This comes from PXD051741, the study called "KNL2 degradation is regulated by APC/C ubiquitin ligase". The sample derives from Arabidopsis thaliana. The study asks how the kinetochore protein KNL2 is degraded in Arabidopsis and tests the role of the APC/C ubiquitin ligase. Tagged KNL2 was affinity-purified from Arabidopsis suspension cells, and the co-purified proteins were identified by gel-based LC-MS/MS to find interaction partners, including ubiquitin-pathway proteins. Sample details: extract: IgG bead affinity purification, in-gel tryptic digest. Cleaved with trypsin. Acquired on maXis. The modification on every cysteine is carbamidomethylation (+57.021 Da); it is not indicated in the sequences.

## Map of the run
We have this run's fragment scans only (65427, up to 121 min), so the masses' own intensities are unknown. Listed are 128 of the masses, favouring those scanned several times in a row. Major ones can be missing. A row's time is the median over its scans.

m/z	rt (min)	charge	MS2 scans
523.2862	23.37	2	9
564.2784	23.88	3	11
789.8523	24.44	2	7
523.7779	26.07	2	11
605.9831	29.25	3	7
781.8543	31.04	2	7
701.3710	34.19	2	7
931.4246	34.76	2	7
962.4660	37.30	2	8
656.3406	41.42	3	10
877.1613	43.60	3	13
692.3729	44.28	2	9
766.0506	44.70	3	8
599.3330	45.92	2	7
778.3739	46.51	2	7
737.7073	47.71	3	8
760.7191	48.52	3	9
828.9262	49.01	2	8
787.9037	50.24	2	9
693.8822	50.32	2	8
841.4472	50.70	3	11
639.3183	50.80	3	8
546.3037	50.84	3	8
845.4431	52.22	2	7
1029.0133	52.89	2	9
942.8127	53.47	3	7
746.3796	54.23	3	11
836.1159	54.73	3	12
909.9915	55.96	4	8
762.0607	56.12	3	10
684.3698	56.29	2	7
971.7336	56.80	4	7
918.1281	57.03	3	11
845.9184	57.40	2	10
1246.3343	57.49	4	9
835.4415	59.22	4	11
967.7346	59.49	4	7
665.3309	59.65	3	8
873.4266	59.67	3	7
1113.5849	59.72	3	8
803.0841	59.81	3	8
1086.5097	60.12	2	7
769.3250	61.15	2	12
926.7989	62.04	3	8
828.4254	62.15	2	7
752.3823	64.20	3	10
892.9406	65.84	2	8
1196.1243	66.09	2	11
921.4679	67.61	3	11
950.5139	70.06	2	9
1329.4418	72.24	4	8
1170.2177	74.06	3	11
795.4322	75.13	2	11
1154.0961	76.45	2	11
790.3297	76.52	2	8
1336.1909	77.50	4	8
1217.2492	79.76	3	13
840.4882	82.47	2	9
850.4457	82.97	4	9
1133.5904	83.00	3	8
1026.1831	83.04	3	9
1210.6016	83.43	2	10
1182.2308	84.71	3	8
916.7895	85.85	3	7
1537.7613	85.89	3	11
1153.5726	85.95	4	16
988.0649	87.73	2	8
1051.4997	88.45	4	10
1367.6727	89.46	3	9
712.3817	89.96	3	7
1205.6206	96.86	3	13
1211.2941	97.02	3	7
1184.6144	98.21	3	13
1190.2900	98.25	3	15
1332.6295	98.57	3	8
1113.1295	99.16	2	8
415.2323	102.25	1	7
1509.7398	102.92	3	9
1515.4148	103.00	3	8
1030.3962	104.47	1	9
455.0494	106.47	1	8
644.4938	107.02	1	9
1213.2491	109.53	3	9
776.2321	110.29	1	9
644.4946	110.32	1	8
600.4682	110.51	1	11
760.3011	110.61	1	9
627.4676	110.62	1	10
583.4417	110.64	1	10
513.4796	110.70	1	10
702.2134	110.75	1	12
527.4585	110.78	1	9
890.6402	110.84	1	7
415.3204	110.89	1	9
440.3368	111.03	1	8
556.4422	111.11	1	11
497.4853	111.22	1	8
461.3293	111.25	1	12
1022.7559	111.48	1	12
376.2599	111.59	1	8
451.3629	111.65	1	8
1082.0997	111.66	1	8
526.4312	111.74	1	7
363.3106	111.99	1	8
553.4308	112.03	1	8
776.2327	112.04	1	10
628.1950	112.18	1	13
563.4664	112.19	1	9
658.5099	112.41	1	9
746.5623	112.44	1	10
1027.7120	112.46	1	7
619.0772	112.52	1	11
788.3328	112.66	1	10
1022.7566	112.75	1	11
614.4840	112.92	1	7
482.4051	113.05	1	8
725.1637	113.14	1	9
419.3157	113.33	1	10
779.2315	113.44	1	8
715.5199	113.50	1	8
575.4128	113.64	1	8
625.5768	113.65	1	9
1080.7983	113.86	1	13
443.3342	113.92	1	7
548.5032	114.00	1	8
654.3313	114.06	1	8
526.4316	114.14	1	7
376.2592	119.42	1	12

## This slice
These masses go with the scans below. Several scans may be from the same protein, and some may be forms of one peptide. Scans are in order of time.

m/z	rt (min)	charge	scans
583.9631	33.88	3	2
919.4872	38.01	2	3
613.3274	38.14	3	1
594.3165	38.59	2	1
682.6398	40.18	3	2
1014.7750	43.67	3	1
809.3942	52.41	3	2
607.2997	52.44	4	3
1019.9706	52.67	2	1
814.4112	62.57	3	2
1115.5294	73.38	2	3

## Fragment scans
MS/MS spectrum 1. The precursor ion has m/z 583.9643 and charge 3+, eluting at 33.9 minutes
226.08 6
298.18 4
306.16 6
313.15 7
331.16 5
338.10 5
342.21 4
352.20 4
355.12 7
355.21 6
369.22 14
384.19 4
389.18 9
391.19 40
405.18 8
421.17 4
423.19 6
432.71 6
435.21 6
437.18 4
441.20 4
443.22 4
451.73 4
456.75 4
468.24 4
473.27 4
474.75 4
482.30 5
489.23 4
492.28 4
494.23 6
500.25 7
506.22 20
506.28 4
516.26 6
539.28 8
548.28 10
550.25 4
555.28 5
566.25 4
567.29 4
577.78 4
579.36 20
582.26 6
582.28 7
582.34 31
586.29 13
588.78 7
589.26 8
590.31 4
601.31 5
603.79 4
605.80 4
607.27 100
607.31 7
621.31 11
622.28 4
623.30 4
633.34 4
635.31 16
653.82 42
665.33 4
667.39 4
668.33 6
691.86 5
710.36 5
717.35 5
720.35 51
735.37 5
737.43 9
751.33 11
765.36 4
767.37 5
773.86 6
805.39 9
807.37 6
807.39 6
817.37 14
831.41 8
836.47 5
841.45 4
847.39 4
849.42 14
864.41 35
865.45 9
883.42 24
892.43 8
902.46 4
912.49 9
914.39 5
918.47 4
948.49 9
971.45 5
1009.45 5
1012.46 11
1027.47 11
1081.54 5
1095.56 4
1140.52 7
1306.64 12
Peaks accounted for: {"313.15": "b(3)-H2O", "331.16": "b(3)", "468.24": "y(4)", "539.28": "y(5)", "653.82": "y(11)^2", "668.33": "y(6)", "710.36": "y(12)^2", "805.39": "y(7)", "918.47": "y(8)", "1081.54": "y(9)", "1306.64": "y(11)"}
Ranked matches:
1. TTQIPQYLHEAGYTK (90%)

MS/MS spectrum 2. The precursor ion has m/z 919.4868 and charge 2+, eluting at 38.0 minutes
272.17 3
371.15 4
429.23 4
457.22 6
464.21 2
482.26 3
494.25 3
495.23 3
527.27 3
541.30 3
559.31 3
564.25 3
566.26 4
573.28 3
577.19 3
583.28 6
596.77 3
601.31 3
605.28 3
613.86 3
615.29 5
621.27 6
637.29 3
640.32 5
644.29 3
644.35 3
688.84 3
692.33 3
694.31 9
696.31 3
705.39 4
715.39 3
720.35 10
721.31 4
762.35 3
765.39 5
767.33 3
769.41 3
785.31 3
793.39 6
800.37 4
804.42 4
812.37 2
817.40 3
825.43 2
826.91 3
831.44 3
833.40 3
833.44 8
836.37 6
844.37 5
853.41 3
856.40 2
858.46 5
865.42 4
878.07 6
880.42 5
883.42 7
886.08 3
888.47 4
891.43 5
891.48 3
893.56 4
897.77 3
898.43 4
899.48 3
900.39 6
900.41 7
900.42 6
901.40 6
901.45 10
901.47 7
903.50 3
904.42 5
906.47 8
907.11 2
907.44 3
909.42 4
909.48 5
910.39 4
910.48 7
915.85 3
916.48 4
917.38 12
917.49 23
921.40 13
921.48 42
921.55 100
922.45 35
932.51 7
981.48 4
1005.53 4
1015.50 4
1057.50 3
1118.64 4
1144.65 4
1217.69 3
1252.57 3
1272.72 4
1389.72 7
Peaks accounted for: {"564.25": "y(6)", "566.26": "b(5)", "694.31": "b(6)", "705.39": "y(14)^2", "720.35": "y(8)", "765.39": "b(15)-H2O^2", "793.39": "b(7)", "825.43": "y(16)-H2O^2", "833.44": "y(9)", "888.47": "b(8)-H2O", "906.47": "b(8)", "910.48": "p-H2O^2", "932.51": "y(10)", "1005.53": "b(9)", "1118.64": "b(10)", "1144.65": "y(12)", "1217.69": "b(11)", "1272.72": "y(13)", "1389.72": "b(13)"}
Ranked matches:
1. AVEEHQVLVIVGDTGSGK (99%)

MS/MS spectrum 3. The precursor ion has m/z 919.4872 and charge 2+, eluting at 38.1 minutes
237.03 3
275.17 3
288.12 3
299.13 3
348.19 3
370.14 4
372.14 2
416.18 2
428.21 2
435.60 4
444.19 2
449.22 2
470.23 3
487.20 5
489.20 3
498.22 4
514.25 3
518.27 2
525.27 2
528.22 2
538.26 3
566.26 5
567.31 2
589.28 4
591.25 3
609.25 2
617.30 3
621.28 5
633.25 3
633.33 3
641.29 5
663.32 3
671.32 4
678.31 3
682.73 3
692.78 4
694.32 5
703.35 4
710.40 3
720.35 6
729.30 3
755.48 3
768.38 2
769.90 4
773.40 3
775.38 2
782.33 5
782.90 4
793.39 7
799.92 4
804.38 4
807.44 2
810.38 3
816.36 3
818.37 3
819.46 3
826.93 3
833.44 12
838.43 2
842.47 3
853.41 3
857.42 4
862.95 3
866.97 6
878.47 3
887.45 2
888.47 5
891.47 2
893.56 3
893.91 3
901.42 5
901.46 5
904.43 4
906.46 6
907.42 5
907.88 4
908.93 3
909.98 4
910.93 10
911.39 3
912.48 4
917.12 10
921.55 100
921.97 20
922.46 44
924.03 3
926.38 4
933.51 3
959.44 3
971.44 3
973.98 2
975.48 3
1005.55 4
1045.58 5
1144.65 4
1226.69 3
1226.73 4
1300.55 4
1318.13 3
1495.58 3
Same precursor as scan 2 and at about the same time. Recurring here: scan 2's b(5), b(6), b(7), b(8), b(9), y(8), y(9) and y(12).
Peaks accounted for: {"348.19": "y(4)", "566.26": "b(5)", "621.28": "y(7)", "694.32": "b(6)", "720.35": "y(8)", "769.90": "y(15)^2", "775.38": "b(7)-H2O", "793.39": "b(7)", "833.44": "y(9)", "878.47": "a(8)", "888.47": "b(8)-H2O", "906.46": "b(8)", "1005.55": "b(9)", "1045.58": "y(11)", "1144.65": "y(12)"}
Ranked matches:
1. AVEEHQVLVIVGDTGSGK (90%)

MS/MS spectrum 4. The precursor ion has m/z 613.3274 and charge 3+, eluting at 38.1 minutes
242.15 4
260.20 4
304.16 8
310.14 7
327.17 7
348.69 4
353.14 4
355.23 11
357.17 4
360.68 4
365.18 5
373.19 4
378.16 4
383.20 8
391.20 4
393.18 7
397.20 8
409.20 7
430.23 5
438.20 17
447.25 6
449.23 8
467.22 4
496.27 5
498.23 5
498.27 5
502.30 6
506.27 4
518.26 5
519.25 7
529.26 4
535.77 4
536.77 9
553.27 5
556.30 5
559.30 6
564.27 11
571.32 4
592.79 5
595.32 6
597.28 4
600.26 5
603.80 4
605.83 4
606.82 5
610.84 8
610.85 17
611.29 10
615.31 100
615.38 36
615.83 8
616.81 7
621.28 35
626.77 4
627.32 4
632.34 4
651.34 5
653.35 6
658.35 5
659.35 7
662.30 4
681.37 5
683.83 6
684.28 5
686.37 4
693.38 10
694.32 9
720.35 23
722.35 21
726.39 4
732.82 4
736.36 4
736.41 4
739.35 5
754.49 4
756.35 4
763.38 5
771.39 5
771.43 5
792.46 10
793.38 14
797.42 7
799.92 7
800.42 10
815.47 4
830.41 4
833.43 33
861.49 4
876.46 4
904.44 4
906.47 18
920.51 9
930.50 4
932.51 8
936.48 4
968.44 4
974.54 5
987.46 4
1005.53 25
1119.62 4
Same neutral mass as scan 3, at another charge and at about the same time. The peaks in common include that scan's b(6), b(7), b(8), b(9), y(7), y(8) and y(9).
Peaks accounted for: {"360.68": "y(8)^2", "397.20": "b(7)^2", "449.23": "y(5)", "621.28": "y(7)", "686.37": "b(13)-H2O^2", "694.32": "b(6)", "720.35": "y(8)", "793.38": "b(7)", "833.43": "y(9)", "906.47": "b(8)", "932.51": "y(10)", "1005.53": "b(9)"}
Ranked matches:
1. AVEEHQVLVIVGDTGSGK (90%)

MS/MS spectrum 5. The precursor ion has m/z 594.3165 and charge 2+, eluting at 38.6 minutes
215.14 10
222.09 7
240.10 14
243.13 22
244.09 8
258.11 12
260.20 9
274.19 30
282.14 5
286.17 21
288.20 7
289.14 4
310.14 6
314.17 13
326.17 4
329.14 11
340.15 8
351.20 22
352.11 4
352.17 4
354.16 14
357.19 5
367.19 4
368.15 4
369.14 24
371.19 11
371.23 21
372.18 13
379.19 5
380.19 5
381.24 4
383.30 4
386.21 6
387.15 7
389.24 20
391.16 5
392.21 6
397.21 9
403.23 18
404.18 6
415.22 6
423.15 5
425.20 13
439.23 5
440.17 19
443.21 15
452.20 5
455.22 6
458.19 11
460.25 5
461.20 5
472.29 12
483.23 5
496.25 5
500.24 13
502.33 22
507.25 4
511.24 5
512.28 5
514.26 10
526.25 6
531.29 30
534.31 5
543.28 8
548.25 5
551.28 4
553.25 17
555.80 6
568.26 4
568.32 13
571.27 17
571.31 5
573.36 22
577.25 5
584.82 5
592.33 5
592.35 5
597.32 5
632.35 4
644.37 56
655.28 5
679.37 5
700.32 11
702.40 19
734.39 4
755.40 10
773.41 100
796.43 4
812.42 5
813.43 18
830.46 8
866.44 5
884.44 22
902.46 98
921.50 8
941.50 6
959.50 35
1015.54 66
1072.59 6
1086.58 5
Peaks accounted for: {"215.14": "LE-CO internal", "240.10": "QE-H2O internal", "243.13": "LE internal", "258.11": "QE internal", "274.19": "y(2)", "286.17": "b(3)", "314.17": "y(5)-NH3^2", "354.16": "LEE-H2O internal", "371.19": "ELQ internal", "372.18": "LEE internal", "397.21": "b(4)-H2O", "403.23": "y(3)", "415.22": "b(4)", "443.21": "ALEE internal", "500.24": "EELQ internal", "514.26": "y(4)-NH3", "526.25": "b(5)-H2O", "531.29": "y(4)", "644.37": "y(5)", "755.40": "y(6)-H2O", "773.41": "y(6)", "884.44": "y(7)-H2O", "902.46": "y(7)", "1015.54": "y(8)", "1086.58": "y(9)"}
Ranked matches:
1. TALEELQEVR (99%)

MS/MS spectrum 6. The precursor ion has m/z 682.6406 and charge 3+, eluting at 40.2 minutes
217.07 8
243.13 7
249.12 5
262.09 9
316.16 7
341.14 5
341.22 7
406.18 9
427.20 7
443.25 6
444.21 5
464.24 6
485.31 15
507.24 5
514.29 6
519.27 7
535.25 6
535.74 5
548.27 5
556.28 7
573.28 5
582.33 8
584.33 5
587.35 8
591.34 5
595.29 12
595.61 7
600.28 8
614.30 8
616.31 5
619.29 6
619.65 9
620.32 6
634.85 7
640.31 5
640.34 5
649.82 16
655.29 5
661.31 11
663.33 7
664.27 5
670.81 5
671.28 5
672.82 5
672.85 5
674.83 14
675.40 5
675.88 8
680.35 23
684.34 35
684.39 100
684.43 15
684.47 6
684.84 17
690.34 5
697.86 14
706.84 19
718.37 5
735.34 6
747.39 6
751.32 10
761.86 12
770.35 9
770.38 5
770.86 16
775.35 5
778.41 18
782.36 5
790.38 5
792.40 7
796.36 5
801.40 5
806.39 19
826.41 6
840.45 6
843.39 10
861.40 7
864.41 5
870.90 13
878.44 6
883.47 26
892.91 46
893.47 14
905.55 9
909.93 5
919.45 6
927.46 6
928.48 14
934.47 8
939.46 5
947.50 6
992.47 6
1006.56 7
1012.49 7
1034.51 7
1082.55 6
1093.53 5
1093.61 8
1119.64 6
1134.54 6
Peaks accounted for: {"262.09": "b(2)", "582.33": "y(5)", "595.61": "y(15)^3", "661.31": "p-CH4SO^3", "670.81": "y(11)^2", "680.35": "y(6)-NH3", "735.34": "y(12)^2", "761.86": "y(13)-H2O^2", "770.86": "y(13)^2", "826.41": "y(7)", "892.91": "y(15)^2", "1012.49": "y(8)"}
Ranked matches:
1. M[+15.9949]NPFAEQEAWEDHQIGK (90%)

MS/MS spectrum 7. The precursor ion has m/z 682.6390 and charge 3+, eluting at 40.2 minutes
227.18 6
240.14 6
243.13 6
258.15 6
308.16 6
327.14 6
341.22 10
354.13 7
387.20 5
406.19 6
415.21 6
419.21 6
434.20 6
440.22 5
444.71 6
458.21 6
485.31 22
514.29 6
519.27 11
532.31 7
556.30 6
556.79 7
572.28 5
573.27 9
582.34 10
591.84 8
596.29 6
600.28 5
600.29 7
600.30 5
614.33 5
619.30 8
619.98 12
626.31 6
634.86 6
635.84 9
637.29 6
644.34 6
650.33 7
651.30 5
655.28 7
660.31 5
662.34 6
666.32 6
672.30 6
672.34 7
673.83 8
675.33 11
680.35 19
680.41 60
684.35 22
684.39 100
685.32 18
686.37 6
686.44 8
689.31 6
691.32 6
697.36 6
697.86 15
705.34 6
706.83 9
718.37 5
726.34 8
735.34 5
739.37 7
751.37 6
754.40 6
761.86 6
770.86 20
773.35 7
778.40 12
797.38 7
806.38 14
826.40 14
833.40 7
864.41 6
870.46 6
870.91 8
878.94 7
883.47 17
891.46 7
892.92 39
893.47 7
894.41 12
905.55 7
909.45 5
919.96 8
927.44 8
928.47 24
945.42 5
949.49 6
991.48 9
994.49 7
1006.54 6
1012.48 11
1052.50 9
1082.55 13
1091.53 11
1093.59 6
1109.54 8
Same precursor as scan 6 and at about the same time. The peaks in common include scan 6's y(5), y(7), y(8), y(12)^2, y(13)^2 and y(15)^2.
Peaks accounted for: {"582.34": "y(5)", "697.36": "y(6)", "726.34": "y(12)-H2O^2", "735.34": "y(12)^2", "770.86": "y(13)^2", "826.40": "y(7)", "892.92": "y(15)^2", "1012.48": "y(8)"}
Ranked matches:
1. M[+15.9949]NPFAEQEAWEDHQIGK (90%)

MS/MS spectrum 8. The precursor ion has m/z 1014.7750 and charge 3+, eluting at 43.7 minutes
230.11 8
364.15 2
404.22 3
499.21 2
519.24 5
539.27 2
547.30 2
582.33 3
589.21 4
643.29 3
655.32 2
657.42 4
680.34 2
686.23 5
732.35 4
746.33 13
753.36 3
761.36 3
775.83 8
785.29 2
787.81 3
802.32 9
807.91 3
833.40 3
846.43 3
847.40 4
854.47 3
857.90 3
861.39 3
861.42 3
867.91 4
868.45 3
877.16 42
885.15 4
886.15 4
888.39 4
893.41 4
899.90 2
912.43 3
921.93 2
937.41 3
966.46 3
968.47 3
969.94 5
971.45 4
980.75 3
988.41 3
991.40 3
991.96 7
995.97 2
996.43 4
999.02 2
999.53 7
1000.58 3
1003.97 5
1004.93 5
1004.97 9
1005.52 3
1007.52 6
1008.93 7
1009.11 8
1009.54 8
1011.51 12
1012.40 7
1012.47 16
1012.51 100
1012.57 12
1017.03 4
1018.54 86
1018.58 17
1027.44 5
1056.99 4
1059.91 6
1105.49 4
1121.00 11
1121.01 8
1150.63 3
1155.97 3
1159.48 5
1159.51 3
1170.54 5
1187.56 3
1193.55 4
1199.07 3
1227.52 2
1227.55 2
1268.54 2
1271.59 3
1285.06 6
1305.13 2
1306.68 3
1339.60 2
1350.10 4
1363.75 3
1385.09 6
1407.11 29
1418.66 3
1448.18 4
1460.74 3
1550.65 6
Peaks accounted for: {"230.11": "b(2)", "404.22": "y(3)", "519.24": "y(4)", "589.21": "b(5)", "686.23": "b(6)-NH3", "732.35": "y(7)", "775.83": "y(14)^2", "785.29": "b(7)-NH3", "802.32": "b(7)", "861.39": "y(8)", "888.39": "b(15)^2", "969.94": "b(16)^2", "971.45": "y(9)-H2O", "991.96": "y(17)^2", "1009.11": "p-NH3^3", "1027.44": "b(17)^2", "1121.00": "y(19)^2", "1155.97": "b(19)^2", "1170.54": "y(20)^2", "1227.55": "y(21)^2", "1285.06": "y(22)^2", "1407.11": "y(24)^2", "1550.65": "y(14)"}
Ranked matches:
1. TQDEDNVEEYRIPDAYDQEGGVDQEK (99%)

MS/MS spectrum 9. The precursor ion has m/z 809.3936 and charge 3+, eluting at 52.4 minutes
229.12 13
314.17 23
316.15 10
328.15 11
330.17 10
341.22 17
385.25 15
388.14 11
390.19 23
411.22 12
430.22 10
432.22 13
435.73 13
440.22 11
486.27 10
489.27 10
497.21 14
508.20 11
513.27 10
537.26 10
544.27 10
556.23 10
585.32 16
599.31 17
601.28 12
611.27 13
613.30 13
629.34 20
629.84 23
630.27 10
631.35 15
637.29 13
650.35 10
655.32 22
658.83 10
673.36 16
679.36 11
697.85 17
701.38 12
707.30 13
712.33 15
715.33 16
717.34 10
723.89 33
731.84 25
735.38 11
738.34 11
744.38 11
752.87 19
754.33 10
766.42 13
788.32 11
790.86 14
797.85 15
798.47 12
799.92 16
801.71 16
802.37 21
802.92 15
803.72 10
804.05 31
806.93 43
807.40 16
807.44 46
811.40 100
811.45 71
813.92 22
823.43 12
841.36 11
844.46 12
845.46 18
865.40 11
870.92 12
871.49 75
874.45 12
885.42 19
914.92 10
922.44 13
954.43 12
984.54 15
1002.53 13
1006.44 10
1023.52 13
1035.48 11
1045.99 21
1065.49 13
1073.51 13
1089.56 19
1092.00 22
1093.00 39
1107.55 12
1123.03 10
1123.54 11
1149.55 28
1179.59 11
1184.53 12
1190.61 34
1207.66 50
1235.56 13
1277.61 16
Peaks accounted for: {"316.15": "y(3)-NH3", "390.19": "y(4)", "435.73": "b(7)^2", "537.26": "y(5)", "650.35": "y(6)", "803.72": "p-NH3^3", "1035.48": "y(17)^2", "1093.00": "y(18)^2", "1149.55": "y(19)^2"}
Ranked matches:
1. KLDELRDEIEDEQYLFGGEK (90%)

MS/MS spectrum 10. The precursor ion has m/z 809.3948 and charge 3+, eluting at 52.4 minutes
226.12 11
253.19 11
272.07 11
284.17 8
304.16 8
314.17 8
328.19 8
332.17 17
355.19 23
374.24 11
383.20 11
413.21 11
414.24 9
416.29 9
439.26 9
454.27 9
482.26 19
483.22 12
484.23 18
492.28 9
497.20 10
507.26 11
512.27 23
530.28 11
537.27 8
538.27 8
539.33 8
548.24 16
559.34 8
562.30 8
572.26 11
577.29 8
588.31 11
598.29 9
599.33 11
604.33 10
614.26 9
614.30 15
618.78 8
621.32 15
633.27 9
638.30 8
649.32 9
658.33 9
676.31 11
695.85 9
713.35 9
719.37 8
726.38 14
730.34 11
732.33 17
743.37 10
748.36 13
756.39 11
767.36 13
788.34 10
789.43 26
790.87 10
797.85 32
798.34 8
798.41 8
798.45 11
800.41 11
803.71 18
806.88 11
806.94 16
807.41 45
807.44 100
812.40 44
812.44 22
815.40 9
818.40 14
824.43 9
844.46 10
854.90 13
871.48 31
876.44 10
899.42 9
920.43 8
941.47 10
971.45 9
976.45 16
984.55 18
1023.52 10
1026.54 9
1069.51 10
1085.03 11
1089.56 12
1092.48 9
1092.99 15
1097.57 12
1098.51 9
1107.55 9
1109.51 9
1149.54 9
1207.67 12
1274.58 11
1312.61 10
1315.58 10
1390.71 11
The same precursor as scan 9 and at about the same time. The peaks in common include scan 9's y(5), y(18)^2 and y(19)^2.
Peaks accounted for: {"537.27": "y(5)", "599.33": "b(5)", "621.32": "b(10)^2", "743.37": "b(12)^2", "803.71": "p-NH3^3", "941.47": "y(8)", "1092.99": "y(18)^2", "1149.54": "y(19)^2"}
Ranked matches:
1. KLDELRDEIEDEQYLFGGEK (90%)

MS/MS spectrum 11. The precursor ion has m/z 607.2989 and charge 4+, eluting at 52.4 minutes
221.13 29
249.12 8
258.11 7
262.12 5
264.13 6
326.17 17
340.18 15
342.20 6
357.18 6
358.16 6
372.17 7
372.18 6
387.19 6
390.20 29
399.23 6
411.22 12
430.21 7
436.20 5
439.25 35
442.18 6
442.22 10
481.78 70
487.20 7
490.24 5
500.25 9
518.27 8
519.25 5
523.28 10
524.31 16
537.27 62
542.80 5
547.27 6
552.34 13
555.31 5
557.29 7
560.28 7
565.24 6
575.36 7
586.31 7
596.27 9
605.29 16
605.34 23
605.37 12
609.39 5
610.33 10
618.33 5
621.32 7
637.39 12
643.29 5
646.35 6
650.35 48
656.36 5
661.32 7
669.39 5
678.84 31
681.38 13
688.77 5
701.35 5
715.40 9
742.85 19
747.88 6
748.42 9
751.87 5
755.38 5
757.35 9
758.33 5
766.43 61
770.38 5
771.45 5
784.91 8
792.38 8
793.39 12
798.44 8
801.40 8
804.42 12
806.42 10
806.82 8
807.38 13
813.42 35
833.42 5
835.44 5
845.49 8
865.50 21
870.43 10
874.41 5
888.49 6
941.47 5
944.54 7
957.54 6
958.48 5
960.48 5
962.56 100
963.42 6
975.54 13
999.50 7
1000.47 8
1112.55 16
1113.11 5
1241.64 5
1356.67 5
Same neutral mass as scan 10, at another charge and at about the same time. The peaks in common include that scan's b(10)^2, y(5) and y(8).
Peaks accounted for: {"340.18": "b(3)-NH3", "358.16": "LDE internal", "372.18": "EIE internal", "390.20": "y(4)", "487.20": "DEIE internal", "500.25": "b(8)^2", "519.25": "y(5)-H2O", "537.27": "y(5)", "621.32": "b(10)^2", "650.35": "y(6)", "678.84": "b(11)^2", "807.38": "b(13)^2", "813.42": "y(7)", "941.47": "y(8)", "999.50": "b(8)", "1241.64": "b(10)", "1356.67": "b(11)"}
Ranked matches:
1. KLDELRDEIEDEQYLFGGEK (90%)
Looks chimeric with: TFPVEILYTK, charge 2, m/z 605.84; its peaks: b(2) 249.12, y(4) 524.31, y(5) 637.39, y(6) 766.43, y(7) 865.50, y(8) 962.56

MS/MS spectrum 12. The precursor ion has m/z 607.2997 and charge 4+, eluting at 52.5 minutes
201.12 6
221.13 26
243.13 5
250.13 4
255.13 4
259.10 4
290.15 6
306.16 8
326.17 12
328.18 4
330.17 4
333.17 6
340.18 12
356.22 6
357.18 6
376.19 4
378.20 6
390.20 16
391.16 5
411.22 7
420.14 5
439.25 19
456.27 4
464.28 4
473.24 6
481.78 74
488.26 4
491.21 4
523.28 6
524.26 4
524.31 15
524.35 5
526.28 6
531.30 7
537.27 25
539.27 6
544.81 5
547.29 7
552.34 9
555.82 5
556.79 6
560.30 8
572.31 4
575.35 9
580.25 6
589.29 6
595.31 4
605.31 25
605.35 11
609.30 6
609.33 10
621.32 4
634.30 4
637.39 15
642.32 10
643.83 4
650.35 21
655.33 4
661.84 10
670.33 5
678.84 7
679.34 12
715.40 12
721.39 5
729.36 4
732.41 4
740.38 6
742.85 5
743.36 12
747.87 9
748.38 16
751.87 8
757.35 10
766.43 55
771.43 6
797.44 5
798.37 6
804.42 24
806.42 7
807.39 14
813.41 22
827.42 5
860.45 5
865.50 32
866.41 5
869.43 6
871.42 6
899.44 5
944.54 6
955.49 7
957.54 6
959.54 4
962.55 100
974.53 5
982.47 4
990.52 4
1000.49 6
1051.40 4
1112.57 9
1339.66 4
The same precursor as scan 11 and at about the same time. The peaks in common include that scan's b(10)^2, b(11)^2, b(13)^2, y(4), y(5), y(6) and y(7).
Peaks accounted for: {"333.17": "y(3)", "340.18": "b(3)-NH3", "390.20": "y(4)", "537.27": "y(5)", "621.32": "b(10)^2", "650.35": "y(6)", "670.33": "b(11)-NH3^2", "678.84": "b(11)^2", "743.36": "b(12)^2", "798.37": "b(13)-H2O^2", "807.39": "b(13)^2", "813.41": "y(7)", "982.47": "b(8)-NH3", "1339.66": "b(11)-NH3"}
Ranked matches:
1. KLDELRDEIEDEQYLFGGEK (90%)
Looks chimeric with: TFPVEILYTK, charge 2, m/z 605.84; its peaks: y(3) 411.22, y(4) 524.31, y(5) 637.39, y(6) 766.43, y(7) 865.50, y(8) 962.55

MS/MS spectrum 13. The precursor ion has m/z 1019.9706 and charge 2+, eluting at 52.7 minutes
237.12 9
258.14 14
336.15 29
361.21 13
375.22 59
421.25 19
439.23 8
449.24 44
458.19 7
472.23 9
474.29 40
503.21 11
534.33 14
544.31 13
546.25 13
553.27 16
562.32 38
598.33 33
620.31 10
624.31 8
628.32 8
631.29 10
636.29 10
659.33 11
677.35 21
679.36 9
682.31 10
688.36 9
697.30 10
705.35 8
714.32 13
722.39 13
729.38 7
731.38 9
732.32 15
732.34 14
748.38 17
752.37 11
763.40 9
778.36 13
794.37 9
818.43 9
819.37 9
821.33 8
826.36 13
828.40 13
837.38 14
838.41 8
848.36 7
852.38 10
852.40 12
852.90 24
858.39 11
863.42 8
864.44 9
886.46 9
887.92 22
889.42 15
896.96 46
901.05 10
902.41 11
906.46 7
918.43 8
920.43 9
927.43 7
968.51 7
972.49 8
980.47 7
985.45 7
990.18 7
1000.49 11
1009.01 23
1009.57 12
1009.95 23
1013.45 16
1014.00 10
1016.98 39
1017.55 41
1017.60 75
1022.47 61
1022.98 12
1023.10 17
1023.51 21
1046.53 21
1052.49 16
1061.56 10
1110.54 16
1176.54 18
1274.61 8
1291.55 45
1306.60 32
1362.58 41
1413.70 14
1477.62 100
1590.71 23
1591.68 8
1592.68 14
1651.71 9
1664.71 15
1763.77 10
Peaks accounted for: {"237.12": "a(2)", "258.14": "y(2)-H2O", "336.15": "b(3)", "375.22": "y(3)", "421.25": "a(4)", "449.24": "b(4)", "474.29": "y(4)", "534.33": "a(5)", "544.31": "b(5)-H2O", "562.32": "b(5)", "659.33": "b(6)-H2O", "677.35": "b(6)", "748.38": "b(7)", "852.40": "y(15)^2", "852.90": "y(15)^2 iso1", "863.42": "b(8)", "887.92": "y(16)^2", "1176.54": "y(10)", "1291.55": "y(11)", "1362.58": "y(12)", "1477.62": "y(13)", "1590.71": "y(14)", "1664.71": "b(15)", "1763.77": "b(16)"}
Ranked matches:
1. TYALLDADDDEDEVVVEK (99%)

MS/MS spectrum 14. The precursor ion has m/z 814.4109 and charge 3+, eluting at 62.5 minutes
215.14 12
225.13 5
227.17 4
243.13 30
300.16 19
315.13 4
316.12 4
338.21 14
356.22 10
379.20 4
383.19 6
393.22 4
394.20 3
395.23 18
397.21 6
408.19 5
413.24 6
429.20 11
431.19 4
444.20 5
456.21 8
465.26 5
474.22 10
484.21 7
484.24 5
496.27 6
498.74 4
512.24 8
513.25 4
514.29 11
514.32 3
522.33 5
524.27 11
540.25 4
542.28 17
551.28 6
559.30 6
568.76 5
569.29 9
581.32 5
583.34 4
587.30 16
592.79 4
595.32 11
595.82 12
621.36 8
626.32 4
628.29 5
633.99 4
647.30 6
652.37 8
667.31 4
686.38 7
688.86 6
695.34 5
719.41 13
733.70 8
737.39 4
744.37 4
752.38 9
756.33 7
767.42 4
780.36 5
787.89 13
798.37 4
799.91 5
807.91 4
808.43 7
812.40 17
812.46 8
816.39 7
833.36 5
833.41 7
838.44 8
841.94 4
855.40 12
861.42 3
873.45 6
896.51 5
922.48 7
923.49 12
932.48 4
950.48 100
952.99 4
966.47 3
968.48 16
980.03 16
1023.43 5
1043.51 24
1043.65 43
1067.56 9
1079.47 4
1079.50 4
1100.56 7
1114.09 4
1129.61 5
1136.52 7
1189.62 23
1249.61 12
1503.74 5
Peaks accounted for: {"215.14": "a(2)", "225.13": "b(2)-H2O", "243.13": "b(2)", "300.16": "LGE internal", "316.12": "DEA internal", "338.21": "b(3)-H2O", "356.22": "b(3)", "395.23": "b(4)-H2O", "397.21": "LGEP internal", "413.24": "b(4)", "484.24": "PDLAS internal", "514.29": "a(5)", "524.27": "b(5)-H2O", "542.28": "b(5)", "647.30": "PDLASY internal", "733.70": "y(20)^3", "752.38": "y(13)^2", "756.33": "y(6)", "787.89": "y(14)^2", "855.40": "y(7)", "950.48": "y(17)^2", "968.48": "y(8)", "1043.51": "y(19)^2", "1067.56": "y(9)", "1503.74": "y(13)"}
Ranked matches:
1. ELLGEPDLASYSVVIVDEAHER (90%)
Looks chimeric with: GIPDQHSCGALIPAVDISDVFAR, charge 3, m/z 813.41; its peaks: b(4) 383.19, b(10) 1023.43, b(11) 1136.52, y(11) 1189.62, b(12) 1249.61

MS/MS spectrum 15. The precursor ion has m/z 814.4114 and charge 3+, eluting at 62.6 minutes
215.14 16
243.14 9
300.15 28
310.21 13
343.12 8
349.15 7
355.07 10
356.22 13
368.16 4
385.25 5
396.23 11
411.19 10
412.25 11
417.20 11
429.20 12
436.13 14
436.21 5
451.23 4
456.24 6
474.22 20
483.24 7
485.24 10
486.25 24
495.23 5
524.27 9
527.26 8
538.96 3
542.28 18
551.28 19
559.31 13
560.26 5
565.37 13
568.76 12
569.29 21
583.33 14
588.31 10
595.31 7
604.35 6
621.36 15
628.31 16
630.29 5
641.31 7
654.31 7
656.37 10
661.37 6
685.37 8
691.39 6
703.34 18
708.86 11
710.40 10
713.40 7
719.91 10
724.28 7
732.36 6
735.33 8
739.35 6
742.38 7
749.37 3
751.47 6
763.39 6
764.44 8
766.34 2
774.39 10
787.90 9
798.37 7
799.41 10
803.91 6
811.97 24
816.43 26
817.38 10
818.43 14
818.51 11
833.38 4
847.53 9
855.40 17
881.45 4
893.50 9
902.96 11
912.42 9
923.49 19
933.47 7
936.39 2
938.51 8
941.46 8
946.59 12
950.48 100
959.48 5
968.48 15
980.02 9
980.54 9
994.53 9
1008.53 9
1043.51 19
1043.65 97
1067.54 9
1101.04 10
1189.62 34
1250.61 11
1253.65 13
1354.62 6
Same precursor as scan 14 and at about the same time. Recurring here: that scan's b(3), b(5), y(7), y(8), y(9), y(14)^2, y(17)^2 and y(19)^2.
Peaks accounted for: {"215.14": "a(2)", "243.14": "b(2)", "300.15": "LGE internal", "356.22": "b(3)", "495.23": "y(4)-NH3", "524.27": "b(5)-H2O", "542.28": "b(5)", "641.31": "y(5)", "708.86": "y(12)^2", "787.90": "y(14)^2", "855.40": "y(7)", "941.46": "y(17)-H2O^2", "950.48": "y(17)^2", "968.48": "y(8)", "1043.51": "y(19)^2", "1067.54": "y(9)", "1253.65": "y(11)"}
Ranked matches:
1. ELLGEPDLASYSVVIVDEAHER (90%)

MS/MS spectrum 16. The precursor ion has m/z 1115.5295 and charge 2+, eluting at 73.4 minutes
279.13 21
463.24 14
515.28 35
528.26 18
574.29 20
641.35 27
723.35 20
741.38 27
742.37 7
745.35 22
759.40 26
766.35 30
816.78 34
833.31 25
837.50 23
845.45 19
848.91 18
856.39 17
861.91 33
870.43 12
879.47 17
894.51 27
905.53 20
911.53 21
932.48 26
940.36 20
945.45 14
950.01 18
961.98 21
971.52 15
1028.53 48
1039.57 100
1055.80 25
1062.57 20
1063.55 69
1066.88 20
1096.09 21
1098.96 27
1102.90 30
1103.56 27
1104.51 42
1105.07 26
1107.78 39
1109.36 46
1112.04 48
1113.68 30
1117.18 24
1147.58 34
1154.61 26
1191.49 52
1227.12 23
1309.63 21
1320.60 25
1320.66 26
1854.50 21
Peaks accounted for: {"528.26": "b(5)", "641.35": "b(6)", "856.39": "y(8)", "1039.57": "b(10)", "1154.61": "b(11)", "1191.49": "y(11)"}
Ranked matches:
1. SPTELLGELVDYGFSSSGDTR (85%)

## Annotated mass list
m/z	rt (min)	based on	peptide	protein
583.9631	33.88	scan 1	TTQIPQYLHEAGYTK	ESP3 (or a close relative)
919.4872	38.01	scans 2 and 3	AVEEHQVLVIVGDTGSGK	ESP3
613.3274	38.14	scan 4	AVEEHQVLVIVGDTGSGK	ESP3
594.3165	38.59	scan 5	TALEELQEVR	ESP3
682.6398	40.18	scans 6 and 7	M[+15.9949]NPFAEQEAWEDHQIGK	ESP3
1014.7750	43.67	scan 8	TQDEDNVEEYRIPDAYDQEGGVDQEK	ESP3
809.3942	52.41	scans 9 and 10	KLDELRDEIEDEQYLFGGEK	ESP3
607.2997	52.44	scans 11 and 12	KLDELRDEIEDEQYLFGGEK	ESP3
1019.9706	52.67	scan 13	TYALLDADDDEDEVVVEK	ESP3
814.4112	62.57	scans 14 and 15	ELLGEPDLASYSVVIVDEAHER	ESP3
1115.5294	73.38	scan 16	SPTELLGELVDYGFSSSGDTR	a variant or close relative of ESP3

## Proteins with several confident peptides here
- Scans 1, 2, 3, 4, 5, 6, 7, 8, 9, 10, 11, 12, 13, 14, 15 and 16: 9 peptides of Pre-mRNA-splicing factor ATP-dependent RNA helicase DEAH1 (ESP3, Q8VY00) or of its close relatives.